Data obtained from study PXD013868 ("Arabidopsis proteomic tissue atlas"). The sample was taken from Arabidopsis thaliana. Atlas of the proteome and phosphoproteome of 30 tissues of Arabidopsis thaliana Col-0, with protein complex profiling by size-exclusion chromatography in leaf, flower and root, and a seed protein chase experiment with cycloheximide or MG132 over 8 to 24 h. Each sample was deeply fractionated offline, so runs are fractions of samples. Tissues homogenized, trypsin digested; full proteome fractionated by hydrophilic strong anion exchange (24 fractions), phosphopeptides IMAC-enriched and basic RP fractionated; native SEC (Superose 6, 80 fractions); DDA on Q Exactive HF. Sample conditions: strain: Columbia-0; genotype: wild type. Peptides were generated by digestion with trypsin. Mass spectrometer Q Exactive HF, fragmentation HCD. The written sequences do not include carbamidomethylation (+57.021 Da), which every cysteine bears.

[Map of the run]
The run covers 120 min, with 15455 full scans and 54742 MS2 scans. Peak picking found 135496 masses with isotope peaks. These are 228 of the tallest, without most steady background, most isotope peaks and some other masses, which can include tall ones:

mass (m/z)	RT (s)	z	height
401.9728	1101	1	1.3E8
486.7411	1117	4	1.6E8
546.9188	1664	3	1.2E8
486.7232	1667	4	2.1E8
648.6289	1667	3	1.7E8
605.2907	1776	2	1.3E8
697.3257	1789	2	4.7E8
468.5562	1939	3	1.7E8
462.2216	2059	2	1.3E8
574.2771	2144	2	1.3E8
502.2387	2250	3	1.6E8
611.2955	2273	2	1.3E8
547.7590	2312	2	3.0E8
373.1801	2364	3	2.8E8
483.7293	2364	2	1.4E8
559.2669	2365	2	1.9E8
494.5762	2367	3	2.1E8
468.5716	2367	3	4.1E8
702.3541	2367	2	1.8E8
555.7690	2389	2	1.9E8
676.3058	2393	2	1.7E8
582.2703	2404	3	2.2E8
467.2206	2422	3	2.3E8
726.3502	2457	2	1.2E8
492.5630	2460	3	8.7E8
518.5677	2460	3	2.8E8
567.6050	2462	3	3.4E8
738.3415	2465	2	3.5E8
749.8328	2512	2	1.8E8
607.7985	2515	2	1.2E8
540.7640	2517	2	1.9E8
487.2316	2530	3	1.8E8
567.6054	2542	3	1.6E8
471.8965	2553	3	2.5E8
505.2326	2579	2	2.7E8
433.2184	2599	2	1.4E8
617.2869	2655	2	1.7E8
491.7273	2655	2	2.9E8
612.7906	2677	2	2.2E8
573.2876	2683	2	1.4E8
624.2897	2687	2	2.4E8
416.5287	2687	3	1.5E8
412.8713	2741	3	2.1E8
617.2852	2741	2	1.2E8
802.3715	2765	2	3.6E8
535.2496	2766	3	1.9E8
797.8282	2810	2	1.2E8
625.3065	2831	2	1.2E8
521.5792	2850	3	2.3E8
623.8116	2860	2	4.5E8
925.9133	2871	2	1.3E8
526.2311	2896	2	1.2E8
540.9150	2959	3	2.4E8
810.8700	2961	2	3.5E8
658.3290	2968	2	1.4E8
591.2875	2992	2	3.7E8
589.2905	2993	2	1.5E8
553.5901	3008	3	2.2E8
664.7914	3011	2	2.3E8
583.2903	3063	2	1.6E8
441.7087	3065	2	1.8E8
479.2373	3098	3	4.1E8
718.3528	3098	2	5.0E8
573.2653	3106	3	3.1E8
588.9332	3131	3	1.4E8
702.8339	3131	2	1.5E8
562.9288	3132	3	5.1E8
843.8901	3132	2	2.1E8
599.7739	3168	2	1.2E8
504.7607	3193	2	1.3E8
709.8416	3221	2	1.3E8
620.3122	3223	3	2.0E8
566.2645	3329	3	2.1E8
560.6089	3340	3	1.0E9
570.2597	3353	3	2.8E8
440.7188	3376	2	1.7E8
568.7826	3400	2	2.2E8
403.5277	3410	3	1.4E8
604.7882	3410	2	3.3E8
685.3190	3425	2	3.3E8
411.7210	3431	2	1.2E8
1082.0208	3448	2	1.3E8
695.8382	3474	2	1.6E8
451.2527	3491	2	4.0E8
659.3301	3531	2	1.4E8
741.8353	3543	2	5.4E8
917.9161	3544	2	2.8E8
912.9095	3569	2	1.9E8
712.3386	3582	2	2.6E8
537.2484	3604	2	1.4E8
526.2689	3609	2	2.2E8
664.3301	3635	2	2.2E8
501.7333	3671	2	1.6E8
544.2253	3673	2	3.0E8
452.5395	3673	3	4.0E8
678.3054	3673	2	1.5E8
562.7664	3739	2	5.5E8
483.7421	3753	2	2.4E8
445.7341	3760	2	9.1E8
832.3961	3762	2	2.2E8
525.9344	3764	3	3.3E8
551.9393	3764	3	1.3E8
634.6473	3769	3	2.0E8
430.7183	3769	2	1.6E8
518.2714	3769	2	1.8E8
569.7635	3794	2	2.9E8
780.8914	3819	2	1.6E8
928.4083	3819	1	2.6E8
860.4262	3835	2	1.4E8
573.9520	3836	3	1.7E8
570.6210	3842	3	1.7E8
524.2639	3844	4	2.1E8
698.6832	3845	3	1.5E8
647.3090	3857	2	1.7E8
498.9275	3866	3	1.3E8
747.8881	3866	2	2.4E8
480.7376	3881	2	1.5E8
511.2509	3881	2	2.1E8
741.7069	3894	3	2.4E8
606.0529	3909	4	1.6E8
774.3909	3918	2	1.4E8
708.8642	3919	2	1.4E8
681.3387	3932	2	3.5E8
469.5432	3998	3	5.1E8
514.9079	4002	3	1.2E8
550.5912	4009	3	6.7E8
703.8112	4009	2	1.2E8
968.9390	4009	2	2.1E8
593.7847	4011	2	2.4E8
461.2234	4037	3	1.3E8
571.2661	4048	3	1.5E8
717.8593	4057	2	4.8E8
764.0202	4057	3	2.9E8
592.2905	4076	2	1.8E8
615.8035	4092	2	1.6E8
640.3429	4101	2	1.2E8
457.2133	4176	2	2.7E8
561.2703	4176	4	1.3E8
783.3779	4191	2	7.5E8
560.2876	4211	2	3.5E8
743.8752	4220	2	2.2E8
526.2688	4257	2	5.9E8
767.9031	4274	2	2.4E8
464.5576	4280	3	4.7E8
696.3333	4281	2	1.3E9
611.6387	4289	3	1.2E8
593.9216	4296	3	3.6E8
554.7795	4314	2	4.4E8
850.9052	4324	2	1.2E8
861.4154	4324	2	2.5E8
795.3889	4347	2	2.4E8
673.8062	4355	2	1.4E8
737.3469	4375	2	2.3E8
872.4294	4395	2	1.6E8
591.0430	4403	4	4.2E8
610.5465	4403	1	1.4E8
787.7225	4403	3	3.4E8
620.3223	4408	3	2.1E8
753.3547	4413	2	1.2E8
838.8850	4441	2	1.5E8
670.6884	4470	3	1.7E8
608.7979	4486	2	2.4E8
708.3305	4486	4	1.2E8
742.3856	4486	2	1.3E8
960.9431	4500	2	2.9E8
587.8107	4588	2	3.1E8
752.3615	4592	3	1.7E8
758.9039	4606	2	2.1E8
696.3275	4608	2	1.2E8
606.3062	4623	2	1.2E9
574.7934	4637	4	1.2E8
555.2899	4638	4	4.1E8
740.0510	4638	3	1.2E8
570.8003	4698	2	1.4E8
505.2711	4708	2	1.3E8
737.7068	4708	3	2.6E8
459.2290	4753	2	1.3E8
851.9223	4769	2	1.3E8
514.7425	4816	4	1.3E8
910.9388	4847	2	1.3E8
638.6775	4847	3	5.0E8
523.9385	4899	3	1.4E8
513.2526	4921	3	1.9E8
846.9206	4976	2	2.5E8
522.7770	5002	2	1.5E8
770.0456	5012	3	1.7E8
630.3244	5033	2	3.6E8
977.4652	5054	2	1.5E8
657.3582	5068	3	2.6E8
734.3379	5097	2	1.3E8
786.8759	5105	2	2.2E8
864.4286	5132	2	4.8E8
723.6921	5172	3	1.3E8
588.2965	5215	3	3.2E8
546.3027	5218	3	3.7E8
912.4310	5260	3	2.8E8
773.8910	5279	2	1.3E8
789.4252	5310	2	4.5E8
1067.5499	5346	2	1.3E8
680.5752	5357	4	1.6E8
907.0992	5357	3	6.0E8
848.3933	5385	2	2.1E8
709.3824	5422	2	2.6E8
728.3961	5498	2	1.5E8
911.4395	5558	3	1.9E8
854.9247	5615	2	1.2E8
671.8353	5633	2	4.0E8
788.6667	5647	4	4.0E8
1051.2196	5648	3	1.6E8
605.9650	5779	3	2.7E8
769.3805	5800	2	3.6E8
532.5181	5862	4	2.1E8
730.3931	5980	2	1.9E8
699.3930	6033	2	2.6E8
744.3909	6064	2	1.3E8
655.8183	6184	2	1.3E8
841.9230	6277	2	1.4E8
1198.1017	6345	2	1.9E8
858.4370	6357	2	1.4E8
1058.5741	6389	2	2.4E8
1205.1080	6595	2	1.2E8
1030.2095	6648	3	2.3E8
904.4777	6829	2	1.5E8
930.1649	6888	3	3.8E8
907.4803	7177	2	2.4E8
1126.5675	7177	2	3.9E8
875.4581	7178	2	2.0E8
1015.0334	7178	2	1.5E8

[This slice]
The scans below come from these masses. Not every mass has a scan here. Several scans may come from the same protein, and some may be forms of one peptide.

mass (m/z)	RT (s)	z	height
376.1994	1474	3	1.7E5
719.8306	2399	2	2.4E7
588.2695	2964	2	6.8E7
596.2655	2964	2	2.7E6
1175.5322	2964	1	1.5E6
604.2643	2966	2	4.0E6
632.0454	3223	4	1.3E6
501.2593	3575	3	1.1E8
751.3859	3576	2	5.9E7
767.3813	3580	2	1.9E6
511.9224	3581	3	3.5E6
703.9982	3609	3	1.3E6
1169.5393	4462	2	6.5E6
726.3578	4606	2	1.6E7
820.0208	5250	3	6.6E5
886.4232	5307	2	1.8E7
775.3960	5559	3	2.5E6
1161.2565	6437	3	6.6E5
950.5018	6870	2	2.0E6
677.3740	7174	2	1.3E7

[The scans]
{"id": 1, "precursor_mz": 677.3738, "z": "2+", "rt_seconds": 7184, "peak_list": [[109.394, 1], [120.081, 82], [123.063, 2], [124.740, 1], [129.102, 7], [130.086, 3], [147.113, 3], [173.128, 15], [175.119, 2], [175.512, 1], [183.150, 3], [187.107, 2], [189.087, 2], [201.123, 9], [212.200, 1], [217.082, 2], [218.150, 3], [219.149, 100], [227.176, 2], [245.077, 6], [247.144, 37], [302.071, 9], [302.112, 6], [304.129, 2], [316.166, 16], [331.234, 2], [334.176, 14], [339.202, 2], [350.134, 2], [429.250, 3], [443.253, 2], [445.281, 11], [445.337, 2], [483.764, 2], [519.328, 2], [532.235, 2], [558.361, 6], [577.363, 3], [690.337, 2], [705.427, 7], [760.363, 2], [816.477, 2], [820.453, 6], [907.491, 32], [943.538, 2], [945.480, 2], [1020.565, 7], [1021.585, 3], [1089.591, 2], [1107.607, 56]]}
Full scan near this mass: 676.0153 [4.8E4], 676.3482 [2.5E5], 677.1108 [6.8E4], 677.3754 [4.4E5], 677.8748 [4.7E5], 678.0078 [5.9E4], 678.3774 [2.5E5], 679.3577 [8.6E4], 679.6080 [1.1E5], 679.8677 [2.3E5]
Interpreted peaks: 147.113 -> y1, 218.150 -> y2, 331.234 -> y3, 445.281 -> y4, 558.361 -> y5, 705.427 -> y6, 820.453 -> y7, 907.491 -> y8, 1020.565 -> y9, 1107.607 -> y10, 247.144 -> b2, 334.176 -> b3, 129.102 -> y1-H2O, 130.086 -> y1-NH3, 201.123 -> y2-NH3, 1089.591 -> y10-H2O, 316.166 -> b3-H2O, 429.250 -> b4-H2O, 219.149 -> a2, 187.107 -> int. VS, 350.134 -> int. SDF, 120.081 -> immonium F
Putative peptide: FVSLSDFLNLAK - 0.99

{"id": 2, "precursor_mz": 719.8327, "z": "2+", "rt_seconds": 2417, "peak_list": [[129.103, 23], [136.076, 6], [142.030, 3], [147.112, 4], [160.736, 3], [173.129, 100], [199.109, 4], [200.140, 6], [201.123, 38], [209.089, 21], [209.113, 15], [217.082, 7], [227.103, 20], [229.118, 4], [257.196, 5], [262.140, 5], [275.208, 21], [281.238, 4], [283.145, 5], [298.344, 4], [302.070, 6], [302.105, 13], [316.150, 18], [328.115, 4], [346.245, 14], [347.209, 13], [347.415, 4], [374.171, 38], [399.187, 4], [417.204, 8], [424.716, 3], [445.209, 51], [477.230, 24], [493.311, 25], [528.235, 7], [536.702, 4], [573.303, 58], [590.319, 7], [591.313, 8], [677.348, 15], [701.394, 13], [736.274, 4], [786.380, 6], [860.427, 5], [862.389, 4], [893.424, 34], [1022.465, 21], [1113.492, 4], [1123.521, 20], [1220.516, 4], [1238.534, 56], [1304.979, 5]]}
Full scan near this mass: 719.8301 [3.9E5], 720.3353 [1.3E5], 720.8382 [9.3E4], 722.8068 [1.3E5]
Interpreted peaks: 147.112 -> y1, 262.140 -> y2, 477.230 -> y4, 590.319 -> y5, 677.348 -> y6, 893.424 -> y8, 1022.465 -> y9, 1123.521 -> y10, 1238.534 -> y11, 201.123 -> b2, 316.150 -> b3, 417.204 -> b4, 129.103 -> y1-H2O, 1220.516 -> y11-H2O, 399.187 -> b4-H2O, 528.235 -> b5-H2O, 173.129 -> a2, 217.082 -> int. DT, 229.118 -> int. ID
Putative peptide: SIDTESESISQDK - 0.99

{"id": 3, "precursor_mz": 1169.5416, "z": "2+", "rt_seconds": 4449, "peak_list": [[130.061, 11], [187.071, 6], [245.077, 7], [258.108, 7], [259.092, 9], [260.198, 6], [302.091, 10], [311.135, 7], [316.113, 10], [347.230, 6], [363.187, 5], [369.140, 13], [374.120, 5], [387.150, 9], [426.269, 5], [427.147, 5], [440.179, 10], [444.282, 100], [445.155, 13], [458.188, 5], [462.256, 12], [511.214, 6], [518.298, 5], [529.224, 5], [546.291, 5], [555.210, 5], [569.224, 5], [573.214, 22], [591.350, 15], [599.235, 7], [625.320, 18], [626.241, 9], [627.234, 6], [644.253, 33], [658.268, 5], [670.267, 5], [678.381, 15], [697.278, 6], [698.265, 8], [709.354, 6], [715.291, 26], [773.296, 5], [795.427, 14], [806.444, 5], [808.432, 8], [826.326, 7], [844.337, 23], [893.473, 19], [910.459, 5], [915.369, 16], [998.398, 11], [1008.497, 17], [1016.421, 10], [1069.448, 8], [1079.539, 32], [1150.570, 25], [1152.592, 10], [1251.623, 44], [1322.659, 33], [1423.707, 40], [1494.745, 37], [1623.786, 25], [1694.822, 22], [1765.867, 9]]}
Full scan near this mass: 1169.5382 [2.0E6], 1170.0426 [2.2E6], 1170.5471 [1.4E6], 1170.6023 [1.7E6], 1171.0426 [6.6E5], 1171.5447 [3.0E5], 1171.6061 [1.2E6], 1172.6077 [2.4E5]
Interpreted peaks: 260.198 -> y2, 347.230 -> y3, 444.282 -> y4, 591.350 -> y5, 678.381 -> y6, 806.444 -> y7, 893.473 -> y8, 1008.497 -> y9, 1079.539 -> y10, 1150.570 -> y11, 1251.623 -> y12, 1322.659 -> y13, 1423.707 -> y14, 1494.745 -> y15, 1623.786 -> y16, 1694.822 -> y17, 1765.867 -> y18, 187.071 -> b2, 316.113 -> b3, 445.155 -> b4, 573.214 -> b5, 644.253 -> b6, 715.291 -> b7, 844.337 -> b8, 915.369 -> b9, 1016.421 -> b10, 426.269 -> y4-H2O, 427.147 -> b4-H2O, 555.210 -> b5-H2O, 626.241 -> b6-H2O, 697.278 -> b7-H2O, 698.265 -> b7-NH3, 826.326 -> b8-H2O, 998.398 -> b10-H2O, 1069.448 -> b11-H2O, 245.077 -> int. DE, 258.108 -> int. EQ, 259.092 -> int. EE, 369.140 -> int. EEQ-H2O, 374.120 -> int. DEE, 387.150 -> int. EEQ, 458.188 -> int. EEQA
Putative peptide: ADEEQAAEATATAADSQSFPSLK - 0.99

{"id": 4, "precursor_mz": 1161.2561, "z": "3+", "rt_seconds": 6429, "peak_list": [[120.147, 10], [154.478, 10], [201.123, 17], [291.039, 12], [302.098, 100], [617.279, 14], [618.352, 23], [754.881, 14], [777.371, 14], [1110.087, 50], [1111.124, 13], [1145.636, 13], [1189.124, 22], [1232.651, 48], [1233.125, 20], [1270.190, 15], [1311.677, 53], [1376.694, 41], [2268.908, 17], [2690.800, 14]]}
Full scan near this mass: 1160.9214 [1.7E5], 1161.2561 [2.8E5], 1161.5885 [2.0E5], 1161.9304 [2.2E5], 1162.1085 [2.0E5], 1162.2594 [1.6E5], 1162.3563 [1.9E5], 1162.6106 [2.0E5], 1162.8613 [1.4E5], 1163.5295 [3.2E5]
Interpreted peaks: 618.352 -> y10^2, 1110.087 -> y19^2, 1189.124 -> y21^2, 1232.651 -> y22^2, 1311.677 -> y24^2, 617.279 -> b6, 201.123 -> a2
Putative peptide: DLESTALESASSAPELSSDEIIPLLNQNQRPR as its M+1 isotope - 0.60

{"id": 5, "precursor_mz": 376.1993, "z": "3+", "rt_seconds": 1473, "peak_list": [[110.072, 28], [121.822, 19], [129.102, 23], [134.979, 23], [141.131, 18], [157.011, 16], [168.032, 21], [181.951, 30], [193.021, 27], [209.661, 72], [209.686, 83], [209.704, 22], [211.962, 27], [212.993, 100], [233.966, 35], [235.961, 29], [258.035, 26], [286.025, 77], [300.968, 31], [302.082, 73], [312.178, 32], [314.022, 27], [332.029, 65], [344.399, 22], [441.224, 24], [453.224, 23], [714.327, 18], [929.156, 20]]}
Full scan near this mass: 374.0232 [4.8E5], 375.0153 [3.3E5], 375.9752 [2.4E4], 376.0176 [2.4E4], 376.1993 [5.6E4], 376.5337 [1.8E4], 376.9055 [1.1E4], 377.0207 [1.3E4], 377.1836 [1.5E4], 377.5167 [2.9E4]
Interpreted peaks: 312.178 -> y2, 441.224 -> y3, 110.072 -> immonium H
Putative peptide: KIDSELEHR - 0.90

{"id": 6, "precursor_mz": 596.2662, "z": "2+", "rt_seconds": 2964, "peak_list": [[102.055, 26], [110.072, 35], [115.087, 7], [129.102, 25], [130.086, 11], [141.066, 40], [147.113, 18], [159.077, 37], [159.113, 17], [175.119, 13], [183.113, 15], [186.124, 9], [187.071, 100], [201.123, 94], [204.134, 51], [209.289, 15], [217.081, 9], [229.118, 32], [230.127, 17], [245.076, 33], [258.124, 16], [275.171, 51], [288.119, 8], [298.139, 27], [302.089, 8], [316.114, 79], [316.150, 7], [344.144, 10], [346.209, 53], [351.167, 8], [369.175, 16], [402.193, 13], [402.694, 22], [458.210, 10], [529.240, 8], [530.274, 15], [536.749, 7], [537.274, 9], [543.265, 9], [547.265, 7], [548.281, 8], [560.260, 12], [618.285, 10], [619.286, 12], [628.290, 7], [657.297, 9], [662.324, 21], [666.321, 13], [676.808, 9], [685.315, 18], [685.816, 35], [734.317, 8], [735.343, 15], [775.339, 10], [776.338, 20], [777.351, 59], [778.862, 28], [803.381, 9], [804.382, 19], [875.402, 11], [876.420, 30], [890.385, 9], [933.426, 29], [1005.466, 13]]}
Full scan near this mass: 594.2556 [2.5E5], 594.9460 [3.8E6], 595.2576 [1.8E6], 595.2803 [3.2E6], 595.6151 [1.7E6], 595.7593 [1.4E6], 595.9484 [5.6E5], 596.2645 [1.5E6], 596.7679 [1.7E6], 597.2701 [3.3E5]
Interpreted peaks: 147.113 -> y1, 204.134 -> y2, 275.171 -> y3, 346.209 -> y4, 548.281 -> y5, 662.324 -> y6, 777.351 -> y7, 876.420 -> y8, 1005.466 -> y9, 187.071 -> b2, 316.114 -> b3, 129.102 -> y1-H2O, 130.086 -> y1-NH3, 186.124 -> y2-H2O, 159.077 -> a2, 288.119 -> a3, 344.144 -> int. DEV, 102.055 -> immonium E
Putative peptide: ADEVDNW(ox)AAGK - 0.90

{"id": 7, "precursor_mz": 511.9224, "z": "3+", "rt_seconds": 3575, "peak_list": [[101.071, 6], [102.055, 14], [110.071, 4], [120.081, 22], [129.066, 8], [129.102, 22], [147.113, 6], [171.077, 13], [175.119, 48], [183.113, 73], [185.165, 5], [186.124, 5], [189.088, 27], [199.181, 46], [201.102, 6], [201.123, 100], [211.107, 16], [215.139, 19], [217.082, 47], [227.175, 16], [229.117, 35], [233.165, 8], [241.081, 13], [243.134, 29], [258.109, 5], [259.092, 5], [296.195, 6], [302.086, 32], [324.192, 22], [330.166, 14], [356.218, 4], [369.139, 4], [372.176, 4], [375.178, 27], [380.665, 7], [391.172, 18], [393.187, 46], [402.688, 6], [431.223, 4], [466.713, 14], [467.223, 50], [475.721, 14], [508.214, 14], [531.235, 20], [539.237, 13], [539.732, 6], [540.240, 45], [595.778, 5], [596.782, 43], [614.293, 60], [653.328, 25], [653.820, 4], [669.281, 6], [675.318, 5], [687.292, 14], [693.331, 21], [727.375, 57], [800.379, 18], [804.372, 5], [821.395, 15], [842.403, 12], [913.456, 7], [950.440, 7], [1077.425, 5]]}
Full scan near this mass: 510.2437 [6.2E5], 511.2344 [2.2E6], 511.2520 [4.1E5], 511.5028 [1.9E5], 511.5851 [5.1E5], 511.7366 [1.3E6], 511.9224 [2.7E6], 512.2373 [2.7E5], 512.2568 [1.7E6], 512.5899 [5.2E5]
Interpreted peaks: 175.119 -> y1, 393.187 -> y2, 508.214 -> y3, 693.331 -> y5, 821.395 -> y6, 950.440 -> y7, 475.721 -> y7^2, 540.240 -> y8^2, 596.782 -> y9^2, 653.328 -> y10^2, 229.117 -> b2, 375.178 -> y2-H2O, 675.318 -> y5-H2O, 804.372 -> y6-NH3, 402.688 -> y6-NH3^2, 466.713 -> y7-H2O^2, 531.235 -> y8-H2O^2, 211.107 -> b2-H2O, 324.192 -> b3-H2O, 102.055 -> a1, 201.123 -> a2, 186.124 -> int. GK, 199.181 -> int. LL-CO, 215.139 -> int. LE-CO, 227.175 -> int. LL, 241.081 -> int. EE-H2O, 243.134 -> int. LE, 258.109 -> int. EQ, 259.092 -> int. EE, 356.218 -> int. LLE, 372.176 -> int. LEE, 101.071 -> immonium Q
Putative peptide: EVLLEEQGKDW(diox)R - 0.90

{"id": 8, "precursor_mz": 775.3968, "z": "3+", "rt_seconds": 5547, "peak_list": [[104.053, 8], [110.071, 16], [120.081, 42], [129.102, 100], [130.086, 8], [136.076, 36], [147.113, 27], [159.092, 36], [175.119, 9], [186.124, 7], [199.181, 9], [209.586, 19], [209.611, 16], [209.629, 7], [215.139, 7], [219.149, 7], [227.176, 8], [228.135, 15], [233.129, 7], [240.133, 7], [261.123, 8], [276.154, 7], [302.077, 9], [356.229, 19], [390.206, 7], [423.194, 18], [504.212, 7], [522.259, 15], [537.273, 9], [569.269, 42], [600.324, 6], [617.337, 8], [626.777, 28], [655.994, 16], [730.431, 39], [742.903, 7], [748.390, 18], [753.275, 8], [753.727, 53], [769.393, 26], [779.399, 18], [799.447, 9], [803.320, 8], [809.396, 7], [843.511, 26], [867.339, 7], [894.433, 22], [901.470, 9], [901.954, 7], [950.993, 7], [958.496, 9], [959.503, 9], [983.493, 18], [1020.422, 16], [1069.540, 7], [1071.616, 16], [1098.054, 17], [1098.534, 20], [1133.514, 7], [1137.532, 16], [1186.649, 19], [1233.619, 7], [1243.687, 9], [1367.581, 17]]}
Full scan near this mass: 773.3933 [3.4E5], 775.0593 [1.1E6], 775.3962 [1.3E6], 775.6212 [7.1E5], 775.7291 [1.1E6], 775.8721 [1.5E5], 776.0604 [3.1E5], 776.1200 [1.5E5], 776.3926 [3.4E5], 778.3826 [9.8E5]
Interpreted peaks: 147.113 -> y1, 276.154 -> y2, 423.194 -> y3, 522.259 -> y4, 779.399 -> y6, 390.206 -> y6^2, 894.433 -> y7, 1137.532 -> y9, 569.269 -> y9^2, 626.777 -> y10^2, 1367.581 -> y11, 1069.540 -> y18^2, 1098.054 -> y19^2, 186.124 -> b2, 356.229 -> b4, 617.337 -> b6, 730.431 -> b7, 843.511 -> b8, 1071.616 -> b10, 1186.649 -> b11, 1243.687 -> b12, 901.470 -> b16^2, 950.993 -> b17^2, 129.102 -> y1-H2O, 130.086 -> y1-NH3, 240.133 -> b3-NH3, 120.081 -> b3-H2O^2, 600.324 -> b6-NH3, 753.727 -> p-CH4SO^3, 769.393 -> p-NH3^3, 199.181 -> int. LL-CO, 227.176 -> int. LL, 228.135 -> int. NL, 104.053 -> immonium M, 159.092 -> immonium W
Putative peptide: KGAVFNLLLDDGWDKEVM(ox)EK as its M+1 isotope - 0.99

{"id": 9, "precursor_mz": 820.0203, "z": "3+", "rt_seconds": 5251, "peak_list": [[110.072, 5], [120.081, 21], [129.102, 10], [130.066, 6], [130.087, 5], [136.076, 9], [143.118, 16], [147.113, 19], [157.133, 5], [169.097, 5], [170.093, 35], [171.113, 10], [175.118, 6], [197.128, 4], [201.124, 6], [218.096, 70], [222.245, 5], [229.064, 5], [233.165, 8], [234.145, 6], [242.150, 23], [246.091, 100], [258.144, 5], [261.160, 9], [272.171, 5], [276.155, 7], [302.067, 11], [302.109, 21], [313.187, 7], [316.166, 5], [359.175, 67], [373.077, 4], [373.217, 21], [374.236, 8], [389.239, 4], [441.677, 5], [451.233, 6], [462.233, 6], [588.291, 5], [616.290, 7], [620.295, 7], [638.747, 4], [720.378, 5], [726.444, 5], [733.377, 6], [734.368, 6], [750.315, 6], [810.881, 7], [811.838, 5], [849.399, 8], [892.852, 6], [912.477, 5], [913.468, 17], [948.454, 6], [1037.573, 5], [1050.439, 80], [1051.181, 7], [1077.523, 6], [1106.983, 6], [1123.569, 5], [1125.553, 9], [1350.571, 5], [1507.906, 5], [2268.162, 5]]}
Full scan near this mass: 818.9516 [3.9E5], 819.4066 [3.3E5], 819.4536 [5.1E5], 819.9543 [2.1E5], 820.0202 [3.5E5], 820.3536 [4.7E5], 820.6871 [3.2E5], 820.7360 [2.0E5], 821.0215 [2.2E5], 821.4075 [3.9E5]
Interpreted peaks: 147.113 -> y1, 276.155 -> y2, 462.233 -> y3, 750.315 -> y5, 849.399 -> y6, 948.454 -> y7, 892.852 -> y13^2, 1050.439 -> y16^2, 1106.983 -> y17^2, 246.091 -> b2, 359.175 -> b3, 129.102 -> y1-H2O, 130.087 -> y1-NH3, 258.144 -> y2-H2O, 130.066 -> y2-NH3^2, 229.064 -> b2-NH3, 638.747 -> b10-H2O^2, 218.096 -> a2, 169.097 -> int. PA, 316.166 -> int. PAF, 616.290 -> int. PAFYH, 110.072 -> immonium H, 120.081 -> immonium F, 136.076 -> immonium Y
Putative peptide: NMIPAFYHCCSEVVCQWEK - 0.99

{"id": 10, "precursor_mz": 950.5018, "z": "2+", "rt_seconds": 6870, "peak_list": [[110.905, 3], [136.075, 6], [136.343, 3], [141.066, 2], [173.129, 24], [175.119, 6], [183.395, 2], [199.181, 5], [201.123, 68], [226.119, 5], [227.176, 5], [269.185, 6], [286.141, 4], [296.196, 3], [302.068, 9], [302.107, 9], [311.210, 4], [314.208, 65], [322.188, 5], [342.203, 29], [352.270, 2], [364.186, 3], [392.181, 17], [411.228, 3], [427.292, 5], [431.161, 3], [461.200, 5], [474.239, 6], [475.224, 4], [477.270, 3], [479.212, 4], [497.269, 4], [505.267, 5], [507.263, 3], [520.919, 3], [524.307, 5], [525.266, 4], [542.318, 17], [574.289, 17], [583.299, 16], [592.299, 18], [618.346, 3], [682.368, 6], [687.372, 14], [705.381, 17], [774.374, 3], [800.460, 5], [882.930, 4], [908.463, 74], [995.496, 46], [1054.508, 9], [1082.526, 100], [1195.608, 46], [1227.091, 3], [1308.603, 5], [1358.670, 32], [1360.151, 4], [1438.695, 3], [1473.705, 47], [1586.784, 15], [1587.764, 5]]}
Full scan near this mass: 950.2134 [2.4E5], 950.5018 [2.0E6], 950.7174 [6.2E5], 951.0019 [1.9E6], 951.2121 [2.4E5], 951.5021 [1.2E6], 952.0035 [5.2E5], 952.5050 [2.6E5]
Interpreted peaks: 175.119 -> y1, 322.188 -> y2, 583.299 -> y4, 682.368 -> y5, 908.463 -> y7, 995.496 -> y8, 1082.526 -> y9, 1195.608 -> y10, 1358.670 -> y11, 1473.705 -> y12, 1586.784 -> y13, 201.123 -> b2, 314.208 -> b3, 427.292 -> b4, 542.318 -> b5, 705.381 -> b6, 296.196 -> b3-H2O, 524.307 -> b5-H2O, 687.372 -> b6-H2O, 800.460 -> b7-H2O, 173.129 -> a2, 199.181 -> int. II-CO, 227.176 -> int. II, 342.203 -> int. IID, 364.186 -> int. YLS, 392.181 -> int. IDY, 479.212 -> int. DYLS, 505.267 -> int. IIDY, 136.075 -> immonium Y
Putative peptide: TVIIDYLSSPEVNFFR - 0.90

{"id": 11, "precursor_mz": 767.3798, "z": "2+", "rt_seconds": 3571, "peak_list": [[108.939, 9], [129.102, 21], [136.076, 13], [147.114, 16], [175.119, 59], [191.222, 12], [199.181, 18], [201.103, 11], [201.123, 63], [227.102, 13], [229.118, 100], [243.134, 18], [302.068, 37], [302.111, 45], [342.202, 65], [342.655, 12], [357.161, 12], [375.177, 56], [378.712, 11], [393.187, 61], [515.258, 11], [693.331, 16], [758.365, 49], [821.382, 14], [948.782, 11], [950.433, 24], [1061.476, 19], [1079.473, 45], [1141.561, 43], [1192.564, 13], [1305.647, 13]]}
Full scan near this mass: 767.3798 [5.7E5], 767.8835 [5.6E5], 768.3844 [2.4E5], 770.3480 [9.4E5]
The same neutral mass as scan 7, in a different charge state and at about the same time. Recurring here: scan 7's b2, y1, y2, y5, y6 and y7.
Interpreted peaks: 175.119 -> y1, 393.187 -> y2, 693.331 -> y5, 821.382 -> y6, 950.433 -> y7, 1079.473 -> y8, 1192.564 -> y9, 1305.647 -> y10, 229.118 -> b2, 342.202 -> b3, 375.177 -> y2-H2O, 201.123 -> a2, 243.134 -> int. LE
Putative peptide: EVLLEEQGKDW(diox)R - 0.90

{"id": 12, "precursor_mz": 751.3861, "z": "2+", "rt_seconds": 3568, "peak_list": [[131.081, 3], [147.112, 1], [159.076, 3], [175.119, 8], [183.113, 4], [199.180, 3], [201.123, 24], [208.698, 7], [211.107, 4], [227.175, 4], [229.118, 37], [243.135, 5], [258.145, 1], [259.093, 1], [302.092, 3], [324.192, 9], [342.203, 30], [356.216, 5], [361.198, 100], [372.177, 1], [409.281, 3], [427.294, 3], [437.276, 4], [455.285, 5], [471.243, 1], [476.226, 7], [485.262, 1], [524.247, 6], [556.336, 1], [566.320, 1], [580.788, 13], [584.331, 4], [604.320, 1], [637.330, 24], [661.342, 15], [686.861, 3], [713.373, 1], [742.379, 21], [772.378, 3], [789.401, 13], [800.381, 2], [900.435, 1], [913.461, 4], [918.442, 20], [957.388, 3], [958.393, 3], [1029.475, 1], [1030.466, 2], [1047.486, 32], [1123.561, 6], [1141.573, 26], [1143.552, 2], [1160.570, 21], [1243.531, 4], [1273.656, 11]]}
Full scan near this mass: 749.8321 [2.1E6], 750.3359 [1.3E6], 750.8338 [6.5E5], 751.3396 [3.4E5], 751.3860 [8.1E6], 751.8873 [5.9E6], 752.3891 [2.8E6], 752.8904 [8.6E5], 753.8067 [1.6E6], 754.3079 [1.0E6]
Against scan 11, this peptide measures about 31.99 Da lighter. The peaks in common include that scan's b2, b3 and y1. Moved by the same mass: that scan's y2 to 361.198, y5 to 661.342, y6 to 789.401, y7 to 918.442, y8 to 1047.486.
Interpreted peaks: 175.119 -> y1, 361.198 -> y2, 476.226 -> y3, 604.320 -> y4, 661.342 -> y5, 789.401 -> y6, 918.442 -> y7, 1047.486 -> y8, 524.247 -> y8^2, 1160.570 -> y9, 580.788 -> y9^2, 1273.656 -> y10, 637.330 -> y10^2, 686.861 -> y11^2, 229.118 -> b2, 342.203 -> b3, 455.285 -> b4, 584.331 -> b5, 713.373 -> b6, 1141.573 -> b10, 772.378 -> y6-NH3, 900.435 -> y7-H2O, 1029.475 -> y8-H2O, 1030.466 -> y8-NH3, 1143.552 -> y9-NH3, 211.107 -> b2-H2O, 324.192 -> b3-H2O, 437.276 -> b4-H2O, 566.320 -> b5-H2O, 1123.561 -> b10-H2O, 201.123 -> a2, 427.294 -> a4, 556.336 -> a5, 742.379 -> p-H2O^2, 199.180 -> int. LL-CO, 227.175 -> int. LL, 243.135 -> int. LE, 259.093 -> int. EE, 356.216 -> int. LLE, 372.177 -> int. LEE, 485.262 -> int. LLEE
Putative peptide: EVLLEEQGKDWR - 0.99

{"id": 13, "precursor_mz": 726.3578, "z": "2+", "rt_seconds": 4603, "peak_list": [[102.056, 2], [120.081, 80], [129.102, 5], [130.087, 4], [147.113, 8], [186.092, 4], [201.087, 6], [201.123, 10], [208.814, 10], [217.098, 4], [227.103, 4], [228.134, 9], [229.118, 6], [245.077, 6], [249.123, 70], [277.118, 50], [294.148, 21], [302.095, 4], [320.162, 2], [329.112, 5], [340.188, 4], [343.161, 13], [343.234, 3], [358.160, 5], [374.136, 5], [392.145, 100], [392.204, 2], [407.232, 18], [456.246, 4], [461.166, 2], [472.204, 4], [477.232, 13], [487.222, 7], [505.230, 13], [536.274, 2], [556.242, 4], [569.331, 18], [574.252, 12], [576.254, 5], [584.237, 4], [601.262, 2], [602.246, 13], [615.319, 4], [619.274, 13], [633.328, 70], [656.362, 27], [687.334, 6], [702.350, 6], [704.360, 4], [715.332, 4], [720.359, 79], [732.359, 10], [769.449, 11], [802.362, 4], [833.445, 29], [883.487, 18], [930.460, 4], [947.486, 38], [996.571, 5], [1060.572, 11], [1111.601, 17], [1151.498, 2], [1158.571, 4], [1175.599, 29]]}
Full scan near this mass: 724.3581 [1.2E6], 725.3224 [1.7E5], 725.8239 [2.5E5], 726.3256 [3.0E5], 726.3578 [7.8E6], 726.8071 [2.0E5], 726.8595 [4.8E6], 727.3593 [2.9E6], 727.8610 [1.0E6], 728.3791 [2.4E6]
Interpreted peaks: 147.113 -> y1, 294.148 -> y2, 407.232 -> y3, 536.274 -> y4, 633.328 -> y5, 720.359 -> y6, 833.445 -> y7, 947.486 -> y8, 1060.572 -> y9, 1175.599 -> y10, 277.118 -> b2, 392.145 -> b3, 505.230 -> b4, 619.274 -> b5, 732.359 -> b6, 1158.571 -> b10, 129.102 -> y1-H2O, 130.087 -> y1-NH3, 343.234 -> y3-CH4SO, 569.331 -> y5-CH4SO, 615.319 -> y5-H2O, 656.362 -> y6-CH4SO, 702.350 -> y6-H2O, 769.449 -> y7-CH4SO, 883.487 -> y8-CH4SO, 930.460 -> y8-NH3, 996.571 -> y9-CH4SO, 1111.601 -> y10-CH4SO, 374.136 -> b3-H2O, 487.222 -> b4-H2O, 601.262 -> b5-H2O, 602.246 -> b5-NH3, 715.332 -> b6-NH3, 802.362 -> b7-NH3, 249.123 -> a2, 477.232 -> a4, 704.360 -> a6, 201.123 -> int. LS, 227.103 -> int. PE, 228.134 -> int. LN, 229.118 -> int. DL, 245.077 -> int. ED, 340.188 -> int. PEL, 343.161 -> int. DLN, 358.160 -> int. EDL, 456.246 -> int. DLNL, 472.204 -> int. EDLN, 102.056 -> immonium E, 120.081 -> immonium F
Putative peptide: FEDLNLSPELM(ox)K - 0.99

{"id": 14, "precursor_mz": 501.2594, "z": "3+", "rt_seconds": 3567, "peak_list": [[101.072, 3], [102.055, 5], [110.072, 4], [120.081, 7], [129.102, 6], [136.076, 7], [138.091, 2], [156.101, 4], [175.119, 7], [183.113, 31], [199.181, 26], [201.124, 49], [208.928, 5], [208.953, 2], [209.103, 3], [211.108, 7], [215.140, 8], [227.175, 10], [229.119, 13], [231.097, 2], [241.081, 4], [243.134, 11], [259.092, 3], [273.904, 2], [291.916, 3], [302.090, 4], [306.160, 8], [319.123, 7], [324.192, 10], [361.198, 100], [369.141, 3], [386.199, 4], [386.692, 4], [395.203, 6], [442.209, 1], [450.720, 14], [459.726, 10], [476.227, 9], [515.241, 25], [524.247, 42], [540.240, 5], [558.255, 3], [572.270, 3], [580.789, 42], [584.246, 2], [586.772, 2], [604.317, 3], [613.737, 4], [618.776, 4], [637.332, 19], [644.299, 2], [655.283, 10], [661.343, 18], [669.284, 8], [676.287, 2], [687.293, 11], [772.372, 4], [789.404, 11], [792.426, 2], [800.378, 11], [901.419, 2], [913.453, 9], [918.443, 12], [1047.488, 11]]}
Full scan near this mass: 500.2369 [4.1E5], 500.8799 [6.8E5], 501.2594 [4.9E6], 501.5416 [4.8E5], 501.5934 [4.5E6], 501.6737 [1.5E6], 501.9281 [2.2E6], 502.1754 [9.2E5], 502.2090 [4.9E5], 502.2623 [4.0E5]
Same neutral mass as scan 12, at another charge and at about the same time. Recurring here: scan 12's y4, y5, y6, y7, y8, y8^2, y9^2 and y10^2.
Interpreted peaks: 175.119 -> y1, 361.198 -> y2, 476.227 -> y3, 604.317 -> y4, 661.343 -> y5, 789.404 -> y6, 395.203 -> y6^2, 918.443 -> y7, 459.726 -> y7^2, 1047.488 -> y8, 524.247 -> y8^2, 580.789 -> y9^2, 637.332 -> y10^2, 229.119 -> b2, 772.372 -> y6-NH3, 386.199 -> y6-H2O^2, 386.692 -> y6-NH3^2, 901.419 -> y7-NH3, 450.720 -> y7-H2O^2, 515.241 -> y8-H2O^2, 572.270 -> y9-NH3^2, 211.108 -> b2-H2O, 324.192 -> b3-H2O, 102.055 -> a1, 201.124 -> a2, 199.181 -> int. LL-CO, 215.140 -> int. LE-CO, 227.175 -> int. LL, 231.097 -> int. EE-CO, 241.081 -> int. EE-H2O, 243.134 -> int. LE, 259.092 -> int. EE, 101.072 -> immonium Q
Putative peptide: EVLLEEQGKDWR - 0.99

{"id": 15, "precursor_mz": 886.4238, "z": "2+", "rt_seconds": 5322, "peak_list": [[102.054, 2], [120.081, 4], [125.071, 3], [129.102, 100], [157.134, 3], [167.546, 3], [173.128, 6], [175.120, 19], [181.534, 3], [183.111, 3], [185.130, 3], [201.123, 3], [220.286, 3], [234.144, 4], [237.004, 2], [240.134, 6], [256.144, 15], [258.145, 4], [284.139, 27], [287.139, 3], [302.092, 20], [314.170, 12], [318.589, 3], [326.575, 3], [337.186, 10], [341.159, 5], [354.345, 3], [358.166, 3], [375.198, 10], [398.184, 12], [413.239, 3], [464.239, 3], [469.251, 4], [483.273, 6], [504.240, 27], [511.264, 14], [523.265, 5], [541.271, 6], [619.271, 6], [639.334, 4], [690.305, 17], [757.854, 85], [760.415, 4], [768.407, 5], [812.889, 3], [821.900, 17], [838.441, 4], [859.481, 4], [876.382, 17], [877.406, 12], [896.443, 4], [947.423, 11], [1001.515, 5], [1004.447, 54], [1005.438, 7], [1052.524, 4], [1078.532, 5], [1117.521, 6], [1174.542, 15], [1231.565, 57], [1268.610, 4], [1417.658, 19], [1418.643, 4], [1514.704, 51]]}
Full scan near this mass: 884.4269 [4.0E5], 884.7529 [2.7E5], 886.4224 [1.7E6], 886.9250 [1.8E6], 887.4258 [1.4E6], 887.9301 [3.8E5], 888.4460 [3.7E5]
Interpreted peaks: 175.120 -> y1, 375.198 -> y3, 504.240 -> y4, 619.271 -> y5, 690.305 -> y6, 876.382 -> y7, 947.423 -> y8, 1004.447 -> y9, 1117.521 -> y10, 1174.542 -> y11, 1231.565 -> y12, 1417.658 -> y13, 1514.704 -> y14, 757.854 -> y14^2, 821.900 -> y15^2, 258.145 -> b2, 541.271 -> b4, 768.407 -> b7, 1268.610 -> b12, 287.139 -> y2-NH3, 358.166 -> y3-NH3, 812.889 -> y15-H2O^2, 240.134 -> b2-H2O, 337.186 -> b3-H2O, 523.265 -> b4-H2O, 102.054 -> a1, 877.406 -> p-H2O^2, 256.144 -> int. PW-CO, 284.139 -> int. PW, 341.159 -> int. PWG, 398.184 -> int. PWGG, 511.264 -> int. PWGGI
Putative peptide: (ac)-SKPWGGIGAWADEAER - 0.99

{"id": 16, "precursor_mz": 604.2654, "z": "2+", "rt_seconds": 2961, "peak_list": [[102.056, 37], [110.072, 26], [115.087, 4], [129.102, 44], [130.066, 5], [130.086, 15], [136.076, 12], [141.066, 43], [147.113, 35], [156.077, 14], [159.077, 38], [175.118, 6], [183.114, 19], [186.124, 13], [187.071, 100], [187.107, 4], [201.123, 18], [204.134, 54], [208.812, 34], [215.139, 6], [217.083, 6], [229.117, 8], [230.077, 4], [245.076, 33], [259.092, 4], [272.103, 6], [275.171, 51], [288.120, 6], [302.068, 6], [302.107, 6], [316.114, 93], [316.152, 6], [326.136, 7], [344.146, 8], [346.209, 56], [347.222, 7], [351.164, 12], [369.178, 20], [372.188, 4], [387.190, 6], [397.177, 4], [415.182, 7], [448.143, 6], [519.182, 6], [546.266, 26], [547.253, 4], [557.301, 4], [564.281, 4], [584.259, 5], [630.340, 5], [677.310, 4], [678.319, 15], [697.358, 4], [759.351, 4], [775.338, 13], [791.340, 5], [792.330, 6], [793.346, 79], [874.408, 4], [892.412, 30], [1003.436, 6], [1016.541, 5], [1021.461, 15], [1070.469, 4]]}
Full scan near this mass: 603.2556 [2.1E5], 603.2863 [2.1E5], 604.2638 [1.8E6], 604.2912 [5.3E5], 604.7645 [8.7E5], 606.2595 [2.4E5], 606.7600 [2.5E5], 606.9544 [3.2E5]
Against scan 6, this peptide measures about 16.00 Da heavier. Shared peaks include scan 6's b2, b3, y1, y2, y3 and y4. Shifted by that mass: scan 6's y5 to 564.281, y6 to 678.319, y7 to 793.346, y8 to 892.412, y9 to 1021.461.
Interpreted peaks: 147.113 -> y1, 204.134 -> y2, 275.171 -> y3, 346.209 -> y4, 564.281 -> y5, 678.319 -> y6, 793.346 -> y7, 397.177 -> y7^2, 892.412 -> y8, 1021.461 -> y9, 187.071 -> b2, 316.114 -> b3, 415.182 -> b4, 129.102 -> y1-H2O, 130.086 -> y1-NH3, 186.124 -> y2-H2O, 187.107 -> y2-NH3, 547.253 -> y5-NH3, 775.338 -> y7-H2O, 874.408 -> y8-H2O, 159.077 -> a2, 288.120 -> a3, 387.190 -> a4, 201.123 -> int. EV-CO, 217.083 -> int. DE-CO, 229.117 -> int. EV, 230.077 -> int. DN, 245.076 -> int. DE, 326.136 -> int. DEV-H2O, 344.146 -> int. DEV, 448.143 -> int. DNW(diox), 519.182 -> int. DNW(diox)A, 102.056 -> immonium E
Putative peptide: ADEVDNW(diox)AAGK - 0.90

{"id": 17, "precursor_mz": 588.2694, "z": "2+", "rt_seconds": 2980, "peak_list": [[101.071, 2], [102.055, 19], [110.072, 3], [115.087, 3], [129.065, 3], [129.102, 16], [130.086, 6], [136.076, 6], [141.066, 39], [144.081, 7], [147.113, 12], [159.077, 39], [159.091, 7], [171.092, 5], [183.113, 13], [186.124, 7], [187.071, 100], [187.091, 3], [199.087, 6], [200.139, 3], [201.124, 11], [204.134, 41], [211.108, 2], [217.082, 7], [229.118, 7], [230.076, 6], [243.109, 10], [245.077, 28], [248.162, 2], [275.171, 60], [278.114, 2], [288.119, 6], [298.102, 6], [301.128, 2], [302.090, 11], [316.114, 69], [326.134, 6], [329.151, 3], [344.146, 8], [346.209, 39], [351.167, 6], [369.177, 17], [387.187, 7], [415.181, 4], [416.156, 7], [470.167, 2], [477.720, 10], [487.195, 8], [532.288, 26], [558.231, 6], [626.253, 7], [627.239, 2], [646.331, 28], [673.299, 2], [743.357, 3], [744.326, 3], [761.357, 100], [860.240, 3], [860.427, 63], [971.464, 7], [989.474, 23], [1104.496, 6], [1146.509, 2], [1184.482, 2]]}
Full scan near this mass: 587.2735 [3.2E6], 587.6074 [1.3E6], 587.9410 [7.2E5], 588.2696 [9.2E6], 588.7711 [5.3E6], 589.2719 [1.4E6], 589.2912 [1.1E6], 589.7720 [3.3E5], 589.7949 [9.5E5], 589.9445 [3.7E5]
Against scan 6, the neutral mass is about 15.99 Da lighter. Recurring here: scan 6's b2, b3, y1, y2, y3 and y4. Moved by the same mass: scan 6's y5 to 532.288, y6 to 646.331, y7 to 761.357, y8 to 860.427, y9 to 989.474.
Interpreted peaks: 147.113 -> y1, 204.134 -> y2, 275.171 -> y3, 346.209 -> y4, 532.288 -> y5, 646.331 -> y6, 761.357 -> y7, 860.427 -> y8, 989.474 -> y9, 1104.496 -> y10, 187.071 -> b2, 316.114 -> b3, 415.181 -> b4, 129.102 -> y1-H2O, 130.086 -> y1-NH3, 186.124 -> y2-H2O, 744.326 -> y7-NH3, 971.464 -> y9-H2O, 298.102 -> b3-H2O, 159.077 -> a2, 288.119 -> a3, 387.187 -> a4, 101.071 -> int. AG-CO, 129.065 -> int. AG, 201.124 -> int. EV-CO, 211.108 -> int. EV-H2O, 217.082 -> int. DE-CO, 229.118 -> int. EV, 230.076 -> int. DN, 245.077 -> int. DE, 301.128 -> int. NW, 326.134 -> int. DEV-H2O, 344.146 -> int. DEV, 416.156 -> int. DNW, 487.195 -> int. DNWA, 102.055 -> immonium E, 159.091 -> immonium W
Putative peptide: ADEVDNWAAGK - 0.99

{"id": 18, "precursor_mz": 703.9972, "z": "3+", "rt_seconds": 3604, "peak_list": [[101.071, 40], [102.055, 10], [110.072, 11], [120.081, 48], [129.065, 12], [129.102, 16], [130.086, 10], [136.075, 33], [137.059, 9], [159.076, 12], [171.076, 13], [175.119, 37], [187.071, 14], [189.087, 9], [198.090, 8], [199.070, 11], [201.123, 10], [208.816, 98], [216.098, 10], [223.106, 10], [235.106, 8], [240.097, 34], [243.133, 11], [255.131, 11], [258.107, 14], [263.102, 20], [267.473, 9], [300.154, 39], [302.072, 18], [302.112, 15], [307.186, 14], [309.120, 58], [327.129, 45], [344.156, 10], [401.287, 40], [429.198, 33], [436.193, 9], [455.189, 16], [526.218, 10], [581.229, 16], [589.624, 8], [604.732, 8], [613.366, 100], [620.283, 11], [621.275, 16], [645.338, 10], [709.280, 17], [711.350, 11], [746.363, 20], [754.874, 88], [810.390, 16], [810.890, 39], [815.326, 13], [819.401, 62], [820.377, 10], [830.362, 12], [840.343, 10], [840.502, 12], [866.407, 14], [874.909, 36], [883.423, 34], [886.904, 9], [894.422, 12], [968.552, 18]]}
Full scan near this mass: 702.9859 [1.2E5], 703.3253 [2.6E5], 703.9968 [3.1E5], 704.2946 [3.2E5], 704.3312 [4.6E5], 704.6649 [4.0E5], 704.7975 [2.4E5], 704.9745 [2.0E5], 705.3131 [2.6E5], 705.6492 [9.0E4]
Interpreted peaks: 175.119 -> y1, 401.287 -> y3, 613.366 -> y5, 307.186 -> y5^2, 840.502 -> y7, 968.552 -> y8, 711.350 -> y12^2, 754.874 -> y13^2, 819.401 -> y14^2, 883.423 -> y15^2, 645.338 -> y11-NH3^2, 746.363 -> y13-NH3^2, 810.390 -> y14-H2O^2, 810.890 -> y14-NH3^2, 874.909 -> y15-NH3^2, 199.070 -> b2-H2O, 327.129 -> b3-H2O, 455.189 -> b4-H2O, 102.055 -> a1, 189.087 -> a2, 216.098 -> int. SQ, 240.097 -> int. QE-H2O, 258.107 -> int. QE, 344.156 -> int. SQQ, 101.071 -> immonium Q, 110.072 -> immonium H
Putative peptide: ESQQESDSNHQNLPDLIR - 0.99

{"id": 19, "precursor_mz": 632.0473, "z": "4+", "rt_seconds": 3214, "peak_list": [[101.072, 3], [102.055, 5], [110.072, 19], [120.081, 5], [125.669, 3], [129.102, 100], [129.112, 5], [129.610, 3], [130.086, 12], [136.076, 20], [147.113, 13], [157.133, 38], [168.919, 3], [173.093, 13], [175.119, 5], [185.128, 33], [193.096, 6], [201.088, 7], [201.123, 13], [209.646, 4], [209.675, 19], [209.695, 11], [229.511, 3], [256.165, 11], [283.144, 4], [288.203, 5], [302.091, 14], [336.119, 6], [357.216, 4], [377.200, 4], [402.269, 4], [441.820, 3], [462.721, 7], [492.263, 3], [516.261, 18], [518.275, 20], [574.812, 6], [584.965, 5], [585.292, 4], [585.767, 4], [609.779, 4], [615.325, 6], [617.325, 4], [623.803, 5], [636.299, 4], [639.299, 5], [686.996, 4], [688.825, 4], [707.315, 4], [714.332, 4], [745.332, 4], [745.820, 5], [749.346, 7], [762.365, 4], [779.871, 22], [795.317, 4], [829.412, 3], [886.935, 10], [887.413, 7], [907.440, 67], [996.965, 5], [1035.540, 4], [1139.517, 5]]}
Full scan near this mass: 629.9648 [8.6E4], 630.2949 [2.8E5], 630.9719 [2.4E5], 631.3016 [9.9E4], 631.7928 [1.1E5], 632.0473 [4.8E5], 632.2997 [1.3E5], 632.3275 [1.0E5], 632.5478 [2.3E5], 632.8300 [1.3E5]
Interpreted peaks: 147.113 -> y1, 749.346 -> y6, 636.299 -> y11^2, 779.871 -> y14^2, 829.412 -> y15^2, 886.935 -> y16^2, 996.965 -> y18^2, 585.767 -> y21^4, 185.128 -> b2, 256.165 -> b3, 129.102 -> y1-H2O, 130.086 -> y1-NH3, 157.133 -> a2, 336.119 -> int. GYD, 102.055 -> immonium E, 110.072 -> immonium H, 129.112 -> immonium R, 136.076 -> immonium Y
Putative peptide: ALAEM(ox)GYDVTSVHGNLTESDRDK as its M+1 isotope - 0.90

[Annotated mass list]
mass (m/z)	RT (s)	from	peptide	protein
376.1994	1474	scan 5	KIDSELEHR	EIF4B2
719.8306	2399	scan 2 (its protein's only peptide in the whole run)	SIDTESESISQDK	Transcriptional activator (DUF662) (Q8L9S7) (rests on one peptide)
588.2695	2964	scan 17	ADEVDNWAAGK	EIF4B2
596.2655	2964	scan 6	ADEVDNW(ox)AAGK	EIF4B2
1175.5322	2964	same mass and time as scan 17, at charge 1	ADEVDNWAAGK	EIF4B2
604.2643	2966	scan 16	ADEVDNW(diox)AAGK	EIF4B2
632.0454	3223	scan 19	ALAEM(ox)GYDVTSVHGNLTESDRDK as its M+1 isotope	RH38
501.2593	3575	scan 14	EVLLEEQGKDWR	EIF4B2 (or a close relative)
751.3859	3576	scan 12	EVLLEEQGKDWR	EIF4B2 (or a close relative)
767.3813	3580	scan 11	EVLLEEQGKDW(diox)R	EIF4B2 (or a close relative)
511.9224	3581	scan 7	EVLLEEQGKDW(diox)R	EIF4B2 (or a close relative)
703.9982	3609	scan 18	ESQQESDSNHQNLPDLIR	EIF4B2
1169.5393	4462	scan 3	ADEEQAAEATATAADSQSFPSLK	EIF4B2
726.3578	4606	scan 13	FEDLNLSPELM(ox)K	RH38
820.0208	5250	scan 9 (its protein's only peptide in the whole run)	NMIPAFYHCCSEVVCQWEK	hypothetical protein (A0A7G2EQ69) (rests on one peptide)
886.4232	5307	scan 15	(ac)-SKPWGGIGAWADEAER	EIF4B2
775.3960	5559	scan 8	KGAVFNLLLDDGWDKEVM(ox)EK as its M+1 isotope	RH38
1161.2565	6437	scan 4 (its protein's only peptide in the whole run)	DLESTALESASSAPELSSDEIIPLLNQNQRPR as its M+1 isotope (uncertain)	EamA domain-containing protein (A0A178VSF6), if the peptide is right (rests on one peptide)
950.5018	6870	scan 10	TVIIDYLSSPEVNFFR	GDPDL4
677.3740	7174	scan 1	FVSLSDFLNLAK	GDPDL4

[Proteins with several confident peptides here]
- Scans 1 and 10: 2 peptides of Glycerophosphodiester phosphodiesterase GDPDL4 (GDPDL4, Q9FJ62). These scans cover residues 205-220 and 482-493 of its 766 residues.
- Scans 3, 5, 6, 7, 11, 12, 14, 15, 16, 17 and 18: 6 peptides of Eukaryotic translation initiation factor 4B2 (EIF4B2, Q9SAD7). These scans cover residues 2-40, 221-231, 373-393 and 429-446 of its 549 residues. 1 of the peptides could also come from a close relative.
- Scans 8, 13 and 19: 3 peptides of DEAD-box ATP-dependent RNA helicase 38 (RH38, Q93ZG7). These scans cover residues 93-104, 359-381 and 444-463 of its 496 residues.